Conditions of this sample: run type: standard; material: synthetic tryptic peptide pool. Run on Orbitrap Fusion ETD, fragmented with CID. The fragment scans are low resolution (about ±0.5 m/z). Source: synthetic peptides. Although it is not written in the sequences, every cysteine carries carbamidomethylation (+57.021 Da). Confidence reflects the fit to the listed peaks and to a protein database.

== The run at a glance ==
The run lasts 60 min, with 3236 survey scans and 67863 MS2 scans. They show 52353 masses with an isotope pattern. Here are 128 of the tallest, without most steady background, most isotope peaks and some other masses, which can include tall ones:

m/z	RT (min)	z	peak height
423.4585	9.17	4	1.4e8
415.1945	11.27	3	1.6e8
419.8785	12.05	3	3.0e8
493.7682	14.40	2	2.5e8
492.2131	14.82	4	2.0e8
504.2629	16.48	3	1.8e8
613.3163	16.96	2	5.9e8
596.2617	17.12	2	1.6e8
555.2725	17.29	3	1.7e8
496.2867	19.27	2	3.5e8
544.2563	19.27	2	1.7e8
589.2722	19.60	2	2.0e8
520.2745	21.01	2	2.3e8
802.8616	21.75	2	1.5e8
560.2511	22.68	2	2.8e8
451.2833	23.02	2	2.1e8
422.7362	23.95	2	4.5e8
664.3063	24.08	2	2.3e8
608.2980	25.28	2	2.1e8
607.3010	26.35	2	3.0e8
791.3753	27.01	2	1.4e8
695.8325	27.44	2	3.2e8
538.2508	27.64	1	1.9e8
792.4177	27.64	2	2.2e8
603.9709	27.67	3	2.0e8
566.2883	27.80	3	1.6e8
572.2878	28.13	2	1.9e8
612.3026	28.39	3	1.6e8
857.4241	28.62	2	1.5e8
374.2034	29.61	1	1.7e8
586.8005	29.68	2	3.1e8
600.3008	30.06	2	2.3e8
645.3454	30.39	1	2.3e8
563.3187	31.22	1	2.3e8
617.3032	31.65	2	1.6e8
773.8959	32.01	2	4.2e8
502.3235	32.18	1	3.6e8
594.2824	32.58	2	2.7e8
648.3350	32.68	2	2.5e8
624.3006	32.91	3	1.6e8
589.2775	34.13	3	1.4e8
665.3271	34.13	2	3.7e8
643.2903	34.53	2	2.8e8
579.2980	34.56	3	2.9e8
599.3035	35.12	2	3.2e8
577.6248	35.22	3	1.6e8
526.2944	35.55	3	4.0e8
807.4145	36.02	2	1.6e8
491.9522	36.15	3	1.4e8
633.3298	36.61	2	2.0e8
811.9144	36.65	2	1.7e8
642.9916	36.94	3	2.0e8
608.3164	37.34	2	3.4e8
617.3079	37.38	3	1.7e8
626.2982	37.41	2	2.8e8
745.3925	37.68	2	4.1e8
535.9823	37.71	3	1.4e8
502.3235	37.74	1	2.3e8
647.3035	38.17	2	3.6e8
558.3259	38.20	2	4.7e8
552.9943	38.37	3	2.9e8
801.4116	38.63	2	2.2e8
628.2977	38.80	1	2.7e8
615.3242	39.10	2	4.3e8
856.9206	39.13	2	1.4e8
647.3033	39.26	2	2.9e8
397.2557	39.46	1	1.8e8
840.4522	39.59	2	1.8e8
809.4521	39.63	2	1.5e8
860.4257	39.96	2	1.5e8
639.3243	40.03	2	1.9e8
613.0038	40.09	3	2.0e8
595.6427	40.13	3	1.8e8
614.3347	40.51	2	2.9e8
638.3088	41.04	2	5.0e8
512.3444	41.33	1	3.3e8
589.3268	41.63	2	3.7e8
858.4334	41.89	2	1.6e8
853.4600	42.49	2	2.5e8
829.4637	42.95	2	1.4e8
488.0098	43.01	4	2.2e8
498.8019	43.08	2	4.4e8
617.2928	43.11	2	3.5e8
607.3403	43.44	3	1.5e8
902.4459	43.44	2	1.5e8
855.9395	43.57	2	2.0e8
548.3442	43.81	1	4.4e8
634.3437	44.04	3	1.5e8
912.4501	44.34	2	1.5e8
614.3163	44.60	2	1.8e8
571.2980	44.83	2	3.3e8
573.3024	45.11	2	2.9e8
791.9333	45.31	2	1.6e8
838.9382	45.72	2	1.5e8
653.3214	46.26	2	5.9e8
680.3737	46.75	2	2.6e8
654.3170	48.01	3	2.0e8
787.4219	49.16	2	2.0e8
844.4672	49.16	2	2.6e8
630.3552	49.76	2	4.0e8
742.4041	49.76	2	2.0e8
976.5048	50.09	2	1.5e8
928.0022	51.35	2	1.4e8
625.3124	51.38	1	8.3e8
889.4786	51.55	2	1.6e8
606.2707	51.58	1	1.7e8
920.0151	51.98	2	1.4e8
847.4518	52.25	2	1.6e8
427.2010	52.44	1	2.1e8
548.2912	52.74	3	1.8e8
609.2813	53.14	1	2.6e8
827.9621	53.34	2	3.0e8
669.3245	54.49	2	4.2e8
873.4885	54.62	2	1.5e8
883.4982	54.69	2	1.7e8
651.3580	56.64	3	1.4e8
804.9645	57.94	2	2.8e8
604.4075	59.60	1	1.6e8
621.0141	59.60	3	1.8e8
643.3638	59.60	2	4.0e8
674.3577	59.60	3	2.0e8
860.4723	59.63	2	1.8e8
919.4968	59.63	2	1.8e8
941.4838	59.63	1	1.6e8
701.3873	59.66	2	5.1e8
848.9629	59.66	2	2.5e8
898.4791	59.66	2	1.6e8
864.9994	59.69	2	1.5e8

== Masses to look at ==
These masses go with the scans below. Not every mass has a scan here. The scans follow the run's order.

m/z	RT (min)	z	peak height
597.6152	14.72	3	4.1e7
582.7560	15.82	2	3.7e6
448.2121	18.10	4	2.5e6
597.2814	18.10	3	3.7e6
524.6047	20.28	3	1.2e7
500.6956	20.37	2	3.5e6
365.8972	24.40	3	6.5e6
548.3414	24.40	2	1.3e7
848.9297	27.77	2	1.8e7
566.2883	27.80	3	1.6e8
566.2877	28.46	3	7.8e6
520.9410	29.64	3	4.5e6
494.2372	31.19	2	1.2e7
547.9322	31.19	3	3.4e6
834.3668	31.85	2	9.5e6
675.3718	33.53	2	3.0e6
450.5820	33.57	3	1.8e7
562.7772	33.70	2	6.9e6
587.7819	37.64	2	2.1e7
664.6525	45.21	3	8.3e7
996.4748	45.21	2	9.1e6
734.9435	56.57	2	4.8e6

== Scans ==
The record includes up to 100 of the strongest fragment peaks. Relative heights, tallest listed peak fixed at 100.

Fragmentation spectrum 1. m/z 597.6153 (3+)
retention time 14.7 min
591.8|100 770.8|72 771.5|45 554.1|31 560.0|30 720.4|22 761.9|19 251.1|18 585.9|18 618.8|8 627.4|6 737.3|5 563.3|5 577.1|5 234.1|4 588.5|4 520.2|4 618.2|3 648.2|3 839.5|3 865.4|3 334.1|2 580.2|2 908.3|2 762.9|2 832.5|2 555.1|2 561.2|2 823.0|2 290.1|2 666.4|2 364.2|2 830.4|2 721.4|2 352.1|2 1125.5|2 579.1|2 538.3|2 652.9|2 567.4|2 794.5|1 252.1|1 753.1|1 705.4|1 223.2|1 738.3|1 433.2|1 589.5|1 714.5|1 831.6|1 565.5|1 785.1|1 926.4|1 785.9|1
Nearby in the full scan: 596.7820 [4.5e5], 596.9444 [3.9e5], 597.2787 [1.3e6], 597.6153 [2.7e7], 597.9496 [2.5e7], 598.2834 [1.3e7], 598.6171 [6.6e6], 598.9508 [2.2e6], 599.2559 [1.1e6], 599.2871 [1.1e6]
Peptide matches:
  IHTGEQPYKCNVCGK (0.90)
Peaks accounted for: y5 577.1; y6 737.3; y7 865.4; y9 1125.5; y9 2+ 563.3; y10 2+ 627.4; y12 2+ 720.4; y13 2+ 770.8; y14 2+ 839.5; y14 3+ 560.0; b2 251.1; b6 666.4; b8 926.4; b14 2+ 823.0; y10-H2O 2+ 618.2; y10-NH3 2+ 618.8; y13-H2O 2+ 761.9; b3-H2O 334.1; b5-H2O 520.2; b6-H2O 648.2; b8-H2O 908.3; precursor-H2O 3+ 591.8; y6 13C 738.3

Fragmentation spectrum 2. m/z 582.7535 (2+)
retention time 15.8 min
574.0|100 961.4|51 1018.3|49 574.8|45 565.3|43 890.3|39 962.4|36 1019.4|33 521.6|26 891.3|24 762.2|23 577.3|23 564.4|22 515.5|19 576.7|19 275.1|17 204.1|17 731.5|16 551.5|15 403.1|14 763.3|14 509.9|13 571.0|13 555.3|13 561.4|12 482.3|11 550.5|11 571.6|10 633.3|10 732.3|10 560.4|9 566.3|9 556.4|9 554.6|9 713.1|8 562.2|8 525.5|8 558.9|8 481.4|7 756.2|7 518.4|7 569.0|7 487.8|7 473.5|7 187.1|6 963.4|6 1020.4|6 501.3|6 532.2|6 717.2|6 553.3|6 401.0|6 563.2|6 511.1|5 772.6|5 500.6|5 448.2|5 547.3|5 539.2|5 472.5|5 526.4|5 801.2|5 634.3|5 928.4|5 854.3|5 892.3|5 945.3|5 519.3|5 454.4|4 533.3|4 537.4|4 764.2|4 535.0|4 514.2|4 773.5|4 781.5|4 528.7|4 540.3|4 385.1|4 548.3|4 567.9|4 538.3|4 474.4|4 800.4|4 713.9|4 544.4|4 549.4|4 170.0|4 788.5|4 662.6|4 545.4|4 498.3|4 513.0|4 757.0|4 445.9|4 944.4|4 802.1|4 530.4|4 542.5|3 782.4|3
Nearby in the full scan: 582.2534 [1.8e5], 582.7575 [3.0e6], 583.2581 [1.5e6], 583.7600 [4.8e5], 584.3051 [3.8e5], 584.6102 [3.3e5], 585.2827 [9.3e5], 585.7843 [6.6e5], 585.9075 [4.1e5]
Peptide matches:
  YFHNAEQAGQ (0.90)
Peaks accounted for: y2 204.1; y3 275.1; y4 403.1; y5 532.2; y7 717.2; y8 854.3; b3 448.2; b4 562.2; b5 633.3; b6 762.2; b7 890.3; b8 961.4; b9 1018.3; b9 2+ 509.9; y4-H2O 385.1; y5-H2O 514.2; b8-NH3 944.4; precursor-H2O 2+ 574.0; b5 13C 634.3; b6 13C 763.3; b7 13C 891.3; b8 13C 962.4; b9 13C 1019.4

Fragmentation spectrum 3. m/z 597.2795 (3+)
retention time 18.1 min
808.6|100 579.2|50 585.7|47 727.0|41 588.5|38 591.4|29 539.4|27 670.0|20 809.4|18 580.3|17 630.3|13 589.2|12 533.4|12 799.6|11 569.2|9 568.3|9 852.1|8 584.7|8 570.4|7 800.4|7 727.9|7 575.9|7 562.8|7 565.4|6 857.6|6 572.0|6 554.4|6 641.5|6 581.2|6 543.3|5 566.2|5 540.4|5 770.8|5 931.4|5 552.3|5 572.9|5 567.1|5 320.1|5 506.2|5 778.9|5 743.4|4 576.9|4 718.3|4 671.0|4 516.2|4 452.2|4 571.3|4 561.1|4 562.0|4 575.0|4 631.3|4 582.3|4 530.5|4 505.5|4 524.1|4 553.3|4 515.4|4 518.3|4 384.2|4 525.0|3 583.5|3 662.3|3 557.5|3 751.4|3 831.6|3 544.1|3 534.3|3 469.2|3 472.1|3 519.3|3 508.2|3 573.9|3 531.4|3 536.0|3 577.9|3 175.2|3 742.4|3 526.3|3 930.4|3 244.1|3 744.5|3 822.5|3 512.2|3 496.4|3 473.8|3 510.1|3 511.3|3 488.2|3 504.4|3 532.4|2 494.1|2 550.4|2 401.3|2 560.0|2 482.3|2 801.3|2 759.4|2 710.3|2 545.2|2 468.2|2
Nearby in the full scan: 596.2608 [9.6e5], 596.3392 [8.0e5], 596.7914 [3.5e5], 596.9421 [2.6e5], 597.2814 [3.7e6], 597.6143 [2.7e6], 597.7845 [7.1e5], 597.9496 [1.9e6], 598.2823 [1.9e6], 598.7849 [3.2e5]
Peptide matches:
  SSYNGLHQCLSATHSK (0.99)
Peaks accounted for: y5 543.3; y6 630.3; y7 743.4; y12 2+ 670.0; y13 2+ 727.0; y14 2+ 808.6; y14 3+ 539.4; y15 3+ 568.3; b2 175.2; b7 759.4; y14-H2O 2+ 799.6; y14-H2O 3+ 533.4; precursor-H2O 3+ 591.4; y6 13C 631.3; y7 13C 744.5

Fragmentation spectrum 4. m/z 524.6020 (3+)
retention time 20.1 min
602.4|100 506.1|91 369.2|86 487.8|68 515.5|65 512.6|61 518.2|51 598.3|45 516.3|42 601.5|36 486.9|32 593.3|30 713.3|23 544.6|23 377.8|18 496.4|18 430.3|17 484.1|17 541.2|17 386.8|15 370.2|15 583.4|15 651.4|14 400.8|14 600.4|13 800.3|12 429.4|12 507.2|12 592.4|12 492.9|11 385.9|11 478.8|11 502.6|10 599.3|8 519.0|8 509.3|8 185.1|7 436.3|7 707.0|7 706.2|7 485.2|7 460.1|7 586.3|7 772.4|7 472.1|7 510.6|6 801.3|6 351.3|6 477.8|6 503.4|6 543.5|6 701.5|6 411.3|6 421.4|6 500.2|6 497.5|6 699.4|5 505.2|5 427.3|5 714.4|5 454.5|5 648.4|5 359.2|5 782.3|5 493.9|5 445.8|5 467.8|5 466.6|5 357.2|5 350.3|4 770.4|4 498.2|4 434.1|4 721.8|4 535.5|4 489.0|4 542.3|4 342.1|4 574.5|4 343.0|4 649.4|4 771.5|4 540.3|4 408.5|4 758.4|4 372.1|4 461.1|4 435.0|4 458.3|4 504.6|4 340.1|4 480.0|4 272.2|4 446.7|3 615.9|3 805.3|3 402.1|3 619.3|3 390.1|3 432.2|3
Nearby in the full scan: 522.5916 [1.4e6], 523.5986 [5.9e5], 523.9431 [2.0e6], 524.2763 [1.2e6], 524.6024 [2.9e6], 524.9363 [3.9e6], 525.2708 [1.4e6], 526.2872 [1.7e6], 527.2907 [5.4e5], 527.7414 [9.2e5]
Peptide matches:
  HHLVLTASDGGDPPR (0.99)
Peaks accounted for: y2 272.2; y3 369.2; y4 484.1; y5 541.2; y6 598.3; y7 713.3; y8 800.3; y8 2+ 400.8; y10 2+ 486.9; b5 600.4; b6 701.5; b7 772.4; b7 2+ 386.8; b8 2+ 430.3; b9 2+ 487.8; b11 2+ 544.6; b12 2+ 602.4; b7-H2O 2+ 377.8; y4 13C 485.2; y5 13C 542.3; y6 13C 599.3; y7 13C 714.4; y8 13C 801.3

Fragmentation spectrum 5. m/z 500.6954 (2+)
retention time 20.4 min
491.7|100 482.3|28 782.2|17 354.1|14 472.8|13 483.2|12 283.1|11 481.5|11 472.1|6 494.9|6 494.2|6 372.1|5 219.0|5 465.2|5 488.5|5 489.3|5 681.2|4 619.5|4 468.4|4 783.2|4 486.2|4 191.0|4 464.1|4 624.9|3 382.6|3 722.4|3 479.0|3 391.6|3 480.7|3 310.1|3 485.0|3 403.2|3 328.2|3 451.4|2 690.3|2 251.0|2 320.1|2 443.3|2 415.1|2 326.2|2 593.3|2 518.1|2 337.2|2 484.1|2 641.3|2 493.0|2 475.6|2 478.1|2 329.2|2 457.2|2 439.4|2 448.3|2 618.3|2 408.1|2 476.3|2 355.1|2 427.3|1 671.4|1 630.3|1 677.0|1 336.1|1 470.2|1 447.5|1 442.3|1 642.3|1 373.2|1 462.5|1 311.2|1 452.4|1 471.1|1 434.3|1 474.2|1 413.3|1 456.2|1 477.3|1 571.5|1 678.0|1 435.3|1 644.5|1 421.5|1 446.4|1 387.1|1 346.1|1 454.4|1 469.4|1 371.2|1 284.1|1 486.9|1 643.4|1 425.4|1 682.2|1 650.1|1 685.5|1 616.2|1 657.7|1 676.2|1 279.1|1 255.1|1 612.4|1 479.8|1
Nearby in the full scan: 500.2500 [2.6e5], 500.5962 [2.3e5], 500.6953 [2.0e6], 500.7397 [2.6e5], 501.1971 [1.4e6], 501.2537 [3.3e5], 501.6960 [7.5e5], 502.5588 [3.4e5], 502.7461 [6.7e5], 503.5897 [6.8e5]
Peptide matches:
  AFTYDHSC (0.98)
Peaks accounted for: y3 403.2; y5 681.2; y6 782.2; b2 219.0; b3 320.1; a2 191.0; precursor-H2O 2+ 491.7; y5 13C 682.2; y6 13C 783.2

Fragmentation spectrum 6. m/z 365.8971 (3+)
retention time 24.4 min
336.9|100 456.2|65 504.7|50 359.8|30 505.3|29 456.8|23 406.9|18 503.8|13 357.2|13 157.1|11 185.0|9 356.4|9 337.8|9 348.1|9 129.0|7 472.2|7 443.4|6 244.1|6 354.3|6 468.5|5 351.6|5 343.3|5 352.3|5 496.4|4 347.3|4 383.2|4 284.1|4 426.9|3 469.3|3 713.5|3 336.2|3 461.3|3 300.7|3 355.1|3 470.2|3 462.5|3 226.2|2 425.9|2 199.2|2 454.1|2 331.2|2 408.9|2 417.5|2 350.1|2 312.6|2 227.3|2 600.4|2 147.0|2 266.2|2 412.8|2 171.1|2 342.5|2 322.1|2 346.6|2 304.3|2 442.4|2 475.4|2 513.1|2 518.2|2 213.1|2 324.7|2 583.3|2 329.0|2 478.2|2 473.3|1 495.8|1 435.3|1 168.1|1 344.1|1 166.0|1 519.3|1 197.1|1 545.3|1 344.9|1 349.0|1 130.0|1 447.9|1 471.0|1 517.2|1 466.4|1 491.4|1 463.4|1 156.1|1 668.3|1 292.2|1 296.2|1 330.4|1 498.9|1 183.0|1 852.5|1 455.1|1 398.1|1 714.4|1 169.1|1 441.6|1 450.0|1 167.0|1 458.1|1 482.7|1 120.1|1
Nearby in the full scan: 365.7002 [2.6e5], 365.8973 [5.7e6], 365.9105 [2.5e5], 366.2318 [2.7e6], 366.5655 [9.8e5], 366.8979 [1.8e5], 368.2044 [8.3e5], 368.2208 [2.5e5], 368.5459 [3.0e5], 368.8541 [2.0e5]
Peptide matches:
  SPVVLKEVPK (0.99)
Peaks accounted for: y2 244.1; y3 343.3; y4 472.2; y5 2+ 300.7; y6 713.5; y6 2+ 357.2; y7 2+ 406.9; y8 2+ 456.2; y9 2+ 504.7; y9 3+ 336.9; b2 185.0; b3 284.1; b4 383.2; b5 496.4; b8 2+ 426.9; y2-H2O 226.2; a2 157.1; precursor-H2O 3+ 359.8; y4 13C 473.3; y6 13C 714.4

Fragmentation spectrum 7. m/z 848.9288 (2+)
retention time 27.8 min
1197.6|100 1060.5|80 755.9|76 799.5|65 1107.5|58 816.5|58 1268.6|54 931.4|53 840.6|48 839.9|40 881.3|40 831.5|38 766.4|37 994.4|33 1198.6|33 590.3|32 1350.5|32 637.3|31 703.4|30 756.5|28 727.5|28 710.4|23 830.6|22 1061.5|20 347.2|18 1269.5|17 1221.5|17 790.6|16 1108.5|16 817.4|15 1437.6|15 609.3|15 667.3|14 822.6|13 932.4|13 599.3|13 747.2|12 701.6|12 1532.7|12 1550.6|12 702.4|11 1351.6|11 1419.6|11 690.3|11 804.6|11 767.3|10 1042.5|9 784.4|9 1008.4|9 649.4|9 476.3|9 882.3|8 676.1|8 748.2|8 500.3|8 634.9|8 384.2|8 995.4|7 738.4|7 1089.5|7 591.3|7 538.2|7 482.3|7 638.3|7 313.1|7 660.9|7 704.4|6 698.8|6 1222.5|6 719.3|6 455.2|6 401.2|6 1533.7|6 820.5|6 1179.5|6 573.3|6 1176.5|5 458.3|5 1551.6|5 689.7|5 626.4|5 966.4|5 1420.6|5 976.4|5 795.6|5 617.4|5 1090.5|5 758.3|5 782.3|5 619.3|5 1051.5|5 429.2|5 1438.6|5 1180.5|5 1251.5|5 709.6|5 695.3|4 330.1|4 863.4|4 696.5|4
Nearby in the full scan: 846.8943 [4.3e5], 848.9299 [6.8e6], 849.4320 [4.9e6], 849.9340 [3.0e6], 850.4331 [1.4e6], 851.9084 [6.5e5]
Peptide matches:
  VSGGQAHEDLLNESIK (0.99)
Peaks accounted for: y3 347.2; y4 476.3; y5 590.3; y6 703.4; y7 816.5; y8 931.4; y9 1060.5; y10 1197.6; y10 2+ 599.3; y11 1268.6; y11 2+ 634.9; y12 2+ 698.8; y13 2+ 727.5; y14 2+ 755.9; b5 429.2; b6 500.3; b7 637.3; b8 766.4; b9 881.3; b10 994.4; b11 1107.5; b12 1221.5; b13 1350.5; b14 1437.6; b15 1550.6; y3-NH3 330.1; y5-NH3 573.3; y9-H2O 1042.5; y10-H2O 1179.5; y11-NH3 1251.5; y15-H2O 2+ 790.6; b6-H2O 482.3; b7-H2O 619.3; b9-H2O 863.4; b10-H2O 976.4; b11-H2O 1089.5; b14-H2O 1419.6; b15-H2O 1532.7; a5 401.2; a7 609.3; a8 738.4; a10 966.4; y15 2+ or y7-NH3 799.5; precursor-H2O 2+ 839.9; y5 13C 591.3; b7 13C 638.3; y6 13C 704.4; b8 13C 767.3; y7 13C 817.4; b9 13C 882.3; y8 13C 932.4; b10 13C 995.4; y9 13C 1061.5; b11 13C 1108.5; y10 13C 1198.6; b12 13C 1222.5; y11 13C 1269.5; b13 13C 1351.6; b14 13C 1438.6; b15 13C 1551.6

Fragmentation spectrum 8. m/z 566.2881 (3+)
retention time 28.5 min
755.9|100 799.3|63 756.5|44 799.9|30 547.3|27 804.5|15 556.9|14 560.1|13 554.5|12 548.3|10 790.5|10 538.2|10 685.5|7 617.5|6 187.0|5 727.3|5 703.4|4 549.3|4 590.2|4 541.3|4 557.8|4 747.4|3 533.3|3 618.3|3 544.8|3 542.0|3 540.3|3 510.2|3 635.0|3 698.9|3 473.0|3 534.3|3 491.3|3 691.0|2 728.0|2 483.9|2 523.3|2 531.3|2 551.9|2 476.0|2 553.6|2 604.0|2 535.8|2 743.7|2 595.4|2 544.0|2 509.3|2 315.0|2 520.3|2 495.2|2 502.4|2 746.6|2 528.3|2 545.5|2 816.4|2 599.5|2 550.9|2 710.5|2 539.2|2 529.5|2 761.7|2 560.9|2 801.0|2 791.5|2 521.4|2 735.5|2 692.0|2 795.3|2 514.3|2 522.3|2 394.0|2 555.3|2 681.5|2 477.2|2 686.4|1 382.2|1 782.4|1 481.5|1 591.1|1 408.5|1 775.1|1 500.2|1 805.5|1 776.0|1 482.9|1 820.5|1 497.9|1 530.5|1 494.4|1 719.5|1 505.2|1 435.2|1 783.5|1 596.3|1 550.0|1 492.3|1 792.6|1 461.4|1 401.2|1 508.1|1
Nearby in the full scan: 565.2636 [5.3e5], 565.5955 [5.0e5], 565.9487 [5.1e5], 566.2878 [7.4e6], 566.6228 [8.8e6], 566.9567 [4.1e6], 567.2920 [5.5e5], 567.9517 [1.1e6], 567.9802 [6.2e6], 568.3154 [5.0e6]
Same neutral mass as scan 7, at another charge. Recurring here: that scan's y5, y6, y11 2+, y12 2+ and y14 2+.
Peptide matches:
  VSGGQAHEDLLNESIK (0.99)
Peaks accounted for: y5 590.2; y6 703.4; y11 2+ 635.0; y12 2+ 698.9; y14 2+ 755.9; y15 2+ 799.3; b2 187.0; b11 2+ 554.5; y15-H2O 2+ 790.5; y5 13C 591.1

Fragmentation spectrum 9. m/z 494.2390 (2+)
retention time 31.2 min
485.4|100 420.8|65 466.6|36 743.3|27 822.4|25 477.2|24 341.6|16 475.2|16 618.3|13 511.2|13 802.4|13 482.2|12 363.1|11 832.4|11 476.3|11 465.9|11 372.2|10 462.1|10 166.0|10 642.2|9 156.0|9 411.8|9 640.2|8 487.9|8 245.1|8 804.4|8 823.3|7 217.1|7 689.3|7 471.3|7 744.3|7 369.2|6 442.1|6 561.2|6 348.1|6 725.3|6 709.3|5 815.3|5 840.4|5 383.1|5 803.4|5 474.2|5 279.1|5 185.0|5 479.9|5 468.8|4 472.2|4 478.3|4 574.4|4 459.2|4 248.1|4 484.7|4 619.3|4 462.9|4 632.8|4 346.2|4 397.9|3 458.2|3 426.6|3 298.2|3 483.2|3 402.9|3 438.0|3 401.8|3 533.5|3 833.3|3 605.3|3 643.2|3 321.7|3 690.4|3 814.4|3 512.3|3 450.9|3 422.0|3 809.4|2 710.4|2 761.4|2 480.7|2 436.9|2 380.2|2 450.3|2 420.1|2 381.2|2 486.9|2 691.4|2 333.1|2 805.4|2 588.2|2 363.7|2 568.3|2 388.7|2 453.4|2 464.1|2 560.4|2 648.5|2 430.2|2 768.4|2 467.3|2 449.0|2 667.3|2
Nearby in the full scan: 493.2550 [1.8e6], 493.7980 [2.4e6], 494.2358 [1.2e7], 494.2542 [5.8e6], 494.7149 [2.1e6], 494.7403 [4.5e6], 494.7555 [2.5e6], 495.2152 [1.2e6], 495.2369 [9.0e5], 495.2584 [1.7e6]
Peptide matches:
  FPTCVNLH (0.99)
Peaks accounted for: y1 156.0; y3 383.1; y4 482.2; y5 642.2; y6 743.3; y6 2+ 372.2; y7 840.4; y7 2+ 420.8; b2 245.1; b3 346.2; b5 605.3; b7 832.4; y6-H2O 725.3; y7-H2O 822.4; y7-H2O 2+ 411.8; b7-H2O 814.4; b7-NH3 815.3; a2 217.1; precursor-H2O 2+ 485.4; y4 13C 483.2; y5 13C 643.2; y6 13C 744.3; b7 13C 833.3

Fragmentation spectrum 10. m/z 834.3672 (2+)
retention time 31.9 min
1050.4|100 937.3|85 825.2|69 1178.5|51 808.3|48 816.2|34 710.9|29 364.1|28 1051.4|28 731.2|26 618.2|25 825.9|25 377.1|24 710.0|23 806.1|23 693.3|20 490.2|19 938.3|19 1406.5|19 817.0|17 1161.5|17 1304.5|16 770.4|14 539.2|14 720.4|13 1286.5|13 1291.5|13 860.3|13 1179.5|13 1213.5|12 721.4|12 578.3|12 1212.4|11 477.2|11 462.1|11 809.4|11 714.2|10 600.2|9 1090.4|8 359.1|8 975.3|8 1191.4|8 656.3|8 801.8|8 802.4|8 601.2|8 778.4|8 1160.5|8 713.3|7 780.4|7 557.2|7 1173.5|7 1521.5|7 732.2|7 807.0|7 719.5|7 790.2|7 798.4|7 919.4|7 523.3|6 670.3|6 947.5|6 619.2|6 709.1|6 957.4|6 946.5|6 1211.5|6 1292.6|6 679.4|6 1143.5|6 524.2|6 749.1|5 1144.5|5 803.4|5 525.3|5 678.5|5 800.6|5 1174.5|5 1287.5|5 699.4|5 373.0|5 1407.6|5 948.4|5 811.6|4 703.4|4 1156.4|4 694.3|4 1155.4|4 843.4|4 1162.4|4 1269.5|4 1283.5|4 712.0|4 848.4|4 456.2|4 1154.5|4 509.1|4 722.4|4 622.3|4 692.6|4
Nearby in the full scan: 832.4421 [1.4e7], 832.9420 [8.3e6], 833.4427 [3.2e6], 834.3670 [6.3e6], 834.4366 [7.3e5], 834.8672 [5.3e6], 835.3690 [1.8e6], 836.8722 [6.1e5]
Peptide matches:
  CTDLQLEDDTIGCK (0.99)
Peaks accounted for: y3 364.1; y4 477.2; y5 578.3; y6 693.3; y7 808.3; y8 937.3; y9 1050.4; y10 1178.5; y11 1291.5; y12 1406.5; b3 377.1; b4 490.2; b5 618.2; b6 731.2; b7 860.3; b8 975.3; b9 1090.4; b10 1191.4; b11 1304.5; b13 1521.5; y7-H2O 790.2; y8-H2O 919.4; y10-H2O 1160.5; y10-NH3 1161.5; b3-H2O 359.1; b5-H2O 600.2; b6-H2O 713.3; b6-NH3 714.2; b7-NH3 843.4; b8-H2O 957.4; b10-H2O 1173.5; b11-H2O 1286.5; a4 462.1; a6 703.4; precursor-H2O 2+ 825.2; b5 13C 619.2; y6 13C 694.3; b6 13C 732.2; y7 13C 809.4; y8 13C 938.3; y9 13C 1051.4; y10-NH3 13C 1162.4; y10 13C 1179.5; y11 13C 1292.6; y12 13C 1407.6

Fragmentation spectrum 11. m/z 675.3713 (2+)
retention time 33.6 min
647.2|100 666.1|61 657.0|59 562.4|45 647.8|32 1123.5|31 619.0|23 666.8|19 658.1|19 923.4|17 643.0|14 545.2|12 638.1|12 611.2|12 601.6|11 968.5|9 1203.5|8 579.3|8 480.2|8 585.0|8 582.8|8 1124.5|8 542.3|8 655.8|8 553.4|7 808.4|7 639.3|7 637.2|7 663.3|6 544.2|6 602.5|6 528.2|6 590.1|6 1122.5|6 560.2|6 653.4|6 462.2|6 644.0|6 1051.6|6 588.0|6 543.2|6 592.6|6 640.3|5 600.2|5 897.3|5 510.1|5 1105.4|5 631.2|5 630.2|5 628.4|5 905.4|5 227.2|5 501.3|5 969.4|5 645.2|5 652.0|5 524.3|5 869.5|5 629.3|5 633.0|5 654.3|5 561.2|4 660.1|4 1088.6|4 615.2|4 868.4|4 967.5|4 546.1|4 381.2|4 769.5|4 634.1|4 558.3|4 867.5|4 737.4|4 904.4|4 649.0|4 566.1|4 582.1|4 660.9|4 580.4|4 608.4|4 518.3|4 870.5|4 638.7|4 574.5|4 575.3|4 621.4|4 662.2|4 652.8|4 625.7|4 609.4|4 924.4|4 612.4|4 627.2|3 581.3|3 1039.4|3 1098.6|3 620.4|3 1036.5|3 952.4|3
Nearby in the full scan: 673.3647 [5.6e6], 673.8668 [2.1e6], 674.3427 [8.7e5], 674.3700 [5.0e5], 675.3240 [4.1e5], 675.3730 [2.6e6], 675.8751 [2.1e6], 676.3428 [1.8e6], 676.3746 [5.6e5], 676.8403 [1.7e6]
Peptide matches:
  IISIDAEKAFDK (0.99)
Peaks accounted for: y4 480.2; y5 608.4; y6 737.4; y7 808.4; y8 923.4; y9 1036.5; y10 1123.5; y10 2+ 562.4; y11 2+ 619.0; b2 227.2; b5 542.3; b10 1088.6; b10 2+ 545.2; y8-H2O 905.4; b5-H2O 524.3; precursor-H2O 2+ 666.1; y10 13C 1124.5

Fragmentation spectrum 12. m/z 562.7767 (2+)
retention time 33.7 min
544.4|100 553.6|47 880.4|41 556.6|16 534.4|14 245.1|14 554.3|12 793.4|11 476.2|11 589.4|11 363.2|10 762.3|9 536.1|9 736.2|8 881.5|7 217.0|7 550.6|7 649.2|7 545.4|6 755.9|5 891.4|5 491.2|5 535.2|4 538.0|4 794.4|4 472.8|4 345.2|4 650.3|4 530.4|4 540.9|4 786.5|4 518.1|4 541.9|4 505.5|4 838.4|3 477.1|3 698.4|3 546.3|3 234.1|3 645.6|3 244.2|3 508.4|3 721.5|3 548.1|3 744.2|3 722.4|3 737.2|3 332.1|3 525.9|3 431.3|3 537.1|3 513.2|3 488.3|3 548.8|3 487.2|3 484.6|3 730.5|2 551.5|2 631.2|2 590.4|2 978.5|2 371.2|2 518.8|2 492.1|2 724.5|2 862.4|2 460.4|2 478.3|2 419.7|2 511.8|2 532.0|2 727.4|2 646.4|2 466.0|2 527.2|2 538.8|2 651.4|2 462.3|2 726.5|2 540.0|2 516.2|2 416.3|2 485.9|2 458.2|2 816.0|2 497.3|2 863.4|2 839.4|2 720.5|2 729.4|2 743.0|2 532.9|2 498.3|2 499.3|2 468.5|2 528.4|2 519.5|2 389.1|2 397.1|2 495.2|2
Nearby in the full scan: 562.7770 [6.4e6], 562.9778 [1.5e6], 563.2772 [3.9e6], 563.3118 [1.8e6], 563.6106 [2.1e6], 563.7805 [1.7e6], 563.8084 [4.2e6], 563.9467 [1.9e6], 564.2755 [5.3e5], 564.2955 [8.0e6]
Peptide matches:
  DESGFLIESK (0.99)
Peaks accounted for: y2 234.1; y3 363.2; y4 476.2; y5 589.4; y6 736.2; y7 793.4; y8 880.4; b2 245.1; b3 332.1; b5 536.1; b6 649.2; b7 762.3; b8 891.4; b9 978.5; y8-H2O 862.4; b4-H2O 371.2; b5-H2O 518.1; b6-H2O 631.2; precursor-H2O 2+ 553.6; y4 13C 477.1; b5 13C 537.1; y5 13C 590.4; y6 13C 737.2; y7 13C 794.4; y8 13C 881.5

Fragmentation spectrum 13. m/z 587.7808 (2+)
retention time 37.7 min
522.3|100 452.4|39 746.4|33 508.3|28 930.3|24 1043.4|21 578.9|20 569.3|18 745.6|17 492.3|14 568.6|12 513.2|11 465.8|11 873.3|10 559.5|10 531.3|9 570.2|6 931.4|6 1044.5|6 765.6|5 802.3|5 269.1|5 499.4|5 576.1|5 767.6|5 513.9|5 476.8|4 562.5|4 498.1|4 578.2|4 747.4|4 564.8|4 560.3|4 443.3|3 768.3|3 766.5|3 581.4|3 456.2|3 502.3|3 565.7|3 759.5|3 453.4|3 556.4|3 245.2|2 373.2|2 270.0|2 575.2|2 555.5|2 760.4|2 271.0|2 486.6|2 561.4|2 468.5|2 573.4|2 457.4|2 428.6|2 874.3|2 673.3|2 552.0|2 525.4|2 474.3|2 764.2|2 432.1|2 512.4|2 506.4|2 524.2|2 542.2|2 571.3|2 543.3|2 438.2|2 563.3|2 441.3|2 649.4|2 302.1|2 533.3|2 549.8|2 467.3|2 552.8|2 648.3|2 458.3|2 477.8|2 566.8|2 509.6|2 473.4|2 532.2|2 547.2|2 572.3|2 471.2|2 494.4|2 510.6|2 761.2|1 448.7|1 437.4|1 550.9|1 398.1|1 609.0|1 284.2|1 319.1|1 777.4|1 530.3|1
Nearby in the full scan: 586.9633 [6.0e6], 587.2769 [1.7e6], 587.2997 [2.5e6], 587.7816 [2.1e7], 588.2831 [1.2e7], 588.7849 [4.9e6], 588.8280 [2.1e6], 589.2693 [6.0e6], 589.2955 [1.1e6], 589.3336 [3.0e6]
Peptide matches:
  IFHDCEAGLL (0.99)
Peaks accounted for: y2 245.2; y4 373.2; y5 502.3; y9 2+ 531.3; b4 513.2; b5 673.3; b6 802.3; b7 873.3; b8 930.3; b8 2+ 465.8; b9 1043.4; b9 2+ or y9-H2O 2+ 522.3; precursor-H2O 2+ 578.9; b7 13C 874.3; b8 13C 931.4; b9 13C 1044.5

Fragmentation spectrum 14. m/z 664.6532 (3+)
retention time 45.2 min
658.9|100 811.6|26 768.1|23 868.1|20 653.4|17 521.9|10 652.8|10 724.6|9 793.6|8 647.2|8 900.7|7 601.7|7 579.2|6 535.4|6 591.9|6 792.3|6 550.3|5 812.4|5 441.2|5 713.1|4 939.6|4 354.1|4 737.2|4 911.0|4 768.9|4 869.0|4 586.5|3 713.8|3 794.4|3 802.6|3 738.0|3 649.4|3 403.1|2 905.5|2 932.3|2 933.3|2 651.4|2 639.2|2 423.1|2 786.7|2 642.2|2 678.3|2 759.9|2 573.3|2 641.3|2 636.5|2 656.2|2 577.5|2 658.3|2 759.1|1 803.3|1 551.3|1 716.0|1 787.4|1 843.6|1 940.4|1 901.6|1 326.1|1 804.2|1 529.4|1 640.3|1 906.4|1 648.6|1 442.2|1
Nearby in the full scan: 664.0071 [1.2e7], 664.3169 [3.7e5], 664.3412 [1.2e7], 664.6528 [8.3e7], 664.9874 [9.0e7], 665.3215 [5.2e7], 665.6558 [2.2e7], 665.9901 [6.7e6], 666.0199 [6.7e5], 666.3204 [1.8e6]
Peptide matches:
  QELSSEFEHLNQFLDR (0.99)
Peaks accounted for: y3 403.1; y4 550.3; y6 792.3; y7 905.5; y8 2+ 521.9; y9 2+ 586.5; y11 2+ 724.6; y12 2+ 768.1; y13 2+ 811.6; y14 2+ 868.1; b4-NH3 441.2; precursor-H2O 3+ 658.9; b4-NH3 13C 442.2; y4 13C 551.3; y7 13C 906.4

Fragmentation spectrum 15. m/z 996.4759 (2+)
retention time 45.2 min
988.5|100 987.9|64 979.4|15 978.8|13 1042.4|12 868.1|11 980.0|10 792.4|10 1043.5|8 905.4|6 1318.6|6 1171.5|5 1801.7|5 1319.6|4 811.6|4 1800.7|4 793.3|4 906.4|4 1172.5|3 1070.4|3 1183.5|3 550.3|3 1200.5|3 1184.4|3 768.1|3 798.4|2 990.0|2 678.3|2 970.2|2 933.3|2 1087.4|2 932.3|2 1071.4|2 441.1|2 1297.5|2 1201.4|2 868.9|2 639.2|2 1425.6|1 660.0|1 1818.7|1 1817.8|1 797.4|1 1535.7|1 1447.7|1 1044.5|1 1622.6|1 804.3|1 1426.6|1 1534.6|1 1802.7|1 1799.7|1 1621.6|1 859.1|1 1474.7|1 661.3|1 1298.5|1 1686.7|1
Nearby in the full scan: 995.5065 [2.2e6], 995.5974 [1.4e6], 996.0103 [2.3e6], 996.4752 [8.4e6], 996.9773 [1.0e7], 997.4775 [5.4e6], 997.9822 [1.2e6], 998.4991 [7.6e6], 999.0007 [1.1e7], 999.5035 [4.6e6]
Same neutral mass as scan 14, in a different charge state and at about the same time. Recurring here: scan 14's y4, y6, y7, y12 2+ and y14 2+.
Peptide matches:
  QELSSEFEHLNQFLDR (0.99)
Peaks accounted for: y4 550.3; y5 678.3; y6 792.4; y7 905.4; y8 1042.4; y9 1171.5; y10 1318.6; y12 2+ 768.1; y14 2+ 868.1; b9 1087.4; b10 1200.5; b15 1817.8; b4-NH3 441.1; b7-NH3 804.3; b8-H2O 932.3; b8-NH3 933.3; b9-NH3 1070.4; b10-NH3 1183.5; b15-NH3 1800.7; precursor-H2O 2+ 987.9; y7 13C 906.4; y8 13C 1043.5; b9-NH3 13C 1071.4; b10-NH3 13C 1184.4; b10 13C 1201.4; y10 13C 1319.6; b15-NH3 13C 1801.7; b15 13C 1818.7

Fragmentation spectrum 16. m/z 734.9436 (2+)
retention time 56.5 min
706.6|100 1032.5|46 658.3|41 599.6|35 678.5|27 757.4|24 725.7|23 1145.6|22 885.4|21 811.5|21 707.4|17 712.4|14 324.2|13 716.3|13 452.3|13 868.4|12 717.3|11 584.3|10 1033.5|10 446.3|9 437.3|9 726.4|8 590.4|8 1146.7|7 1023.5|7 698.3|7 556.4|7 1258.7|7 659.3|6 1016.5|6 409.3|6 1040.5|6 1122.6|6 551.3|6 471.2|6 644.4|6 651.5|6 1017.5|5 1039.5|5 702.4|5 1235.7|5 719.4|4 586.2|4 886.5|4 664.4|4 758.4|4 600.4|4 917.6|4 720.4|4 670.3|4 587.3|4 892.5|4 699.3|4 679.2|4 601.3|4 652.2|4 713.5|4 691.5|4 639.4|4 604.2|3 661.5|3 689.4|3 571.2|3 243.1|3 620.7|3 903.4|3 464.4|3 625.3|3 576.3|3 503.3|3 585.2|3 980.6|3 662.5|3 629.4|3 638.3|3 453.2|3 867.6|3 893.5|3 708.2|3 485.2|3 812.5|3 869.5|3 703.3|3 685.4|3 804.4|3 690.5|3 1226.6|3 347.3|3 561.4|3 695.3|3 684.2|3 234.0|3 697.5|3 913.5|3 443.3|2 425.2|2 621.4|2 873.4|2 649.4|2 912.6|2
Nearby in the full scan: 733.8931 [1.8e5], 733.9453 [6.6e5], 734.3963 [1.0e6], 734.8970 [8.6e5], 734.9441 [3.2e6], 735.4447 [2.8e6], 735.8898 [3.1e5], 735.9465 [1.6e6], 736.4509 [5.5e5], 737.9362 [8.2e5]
Peptide matches:
  LPILFQVPDVLSK (0.99)
Peaks accounted for: y2 234.0; y3 347.3; y4 446.3; y5 561.4; y6 658.3; y7 757.4; y8 885.4; y9 1032.5; y10 1145.6; y11 1258.7; y12 2+ 678.5; b3 324.2; b4 437.3; b5 584.3; b6 712.4; b7 811.5; b9 1023.5; b10 1122.6; b11 1235.7; y8-NH3 868.4; b6-NH3 695.3; a4 409.3; a5 556.4; precursor-H2O 2+ 725.7; b5 13C 585.2; y6 13C 659.3; b6 13C 713.5; y7 13C 758.4; b7 13C 812.5; y8-NH3 13C 869.5; y8 13C 886.5; y9 13C 1033.5; y10 13C 1146.7

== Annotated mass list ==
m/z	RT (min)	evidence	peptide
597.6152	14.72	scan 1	IHTGEQPYKCNVCGK
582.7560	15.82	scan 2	YFHNAEQAGQ
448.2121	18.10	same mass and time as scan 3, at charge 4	SSYNGLHQCLSATHSK
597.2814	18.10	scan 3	SSYNGLHQCLSATHSK
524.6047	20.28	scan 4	HHLVLTASDGGDPPR
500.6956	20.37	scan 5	AFTYDHSC
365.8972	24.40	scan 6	SPVVLKEVPK
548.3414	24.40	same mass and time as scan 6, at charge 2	SPVVLKEVPK
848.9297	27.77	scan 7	VSGGQAHEDLLNESIK
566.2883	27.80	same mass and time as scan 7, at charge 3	VSGGQAHEDLLNESIK
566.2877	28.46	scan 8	VSGGQAHEDLLNESIK
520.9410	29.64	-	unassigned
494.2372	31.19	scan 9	FPTCVNLH
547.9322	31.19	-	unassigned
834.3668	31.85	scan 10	CTDLQLEDDTIGCK
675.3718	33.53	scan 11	IISIDAEKAFDK
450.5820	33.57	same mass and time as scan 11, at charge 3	IISIDAEKAFDK
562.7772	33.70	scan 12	DESGFLIESK
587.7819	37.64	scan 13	IFHDCEAGLL
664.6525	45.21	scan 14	QELSSEFEHLNQFLDR
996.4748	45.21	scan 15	QELSSEFEHLNQFLDR
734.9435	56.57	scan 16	LPILFQVPDVLSK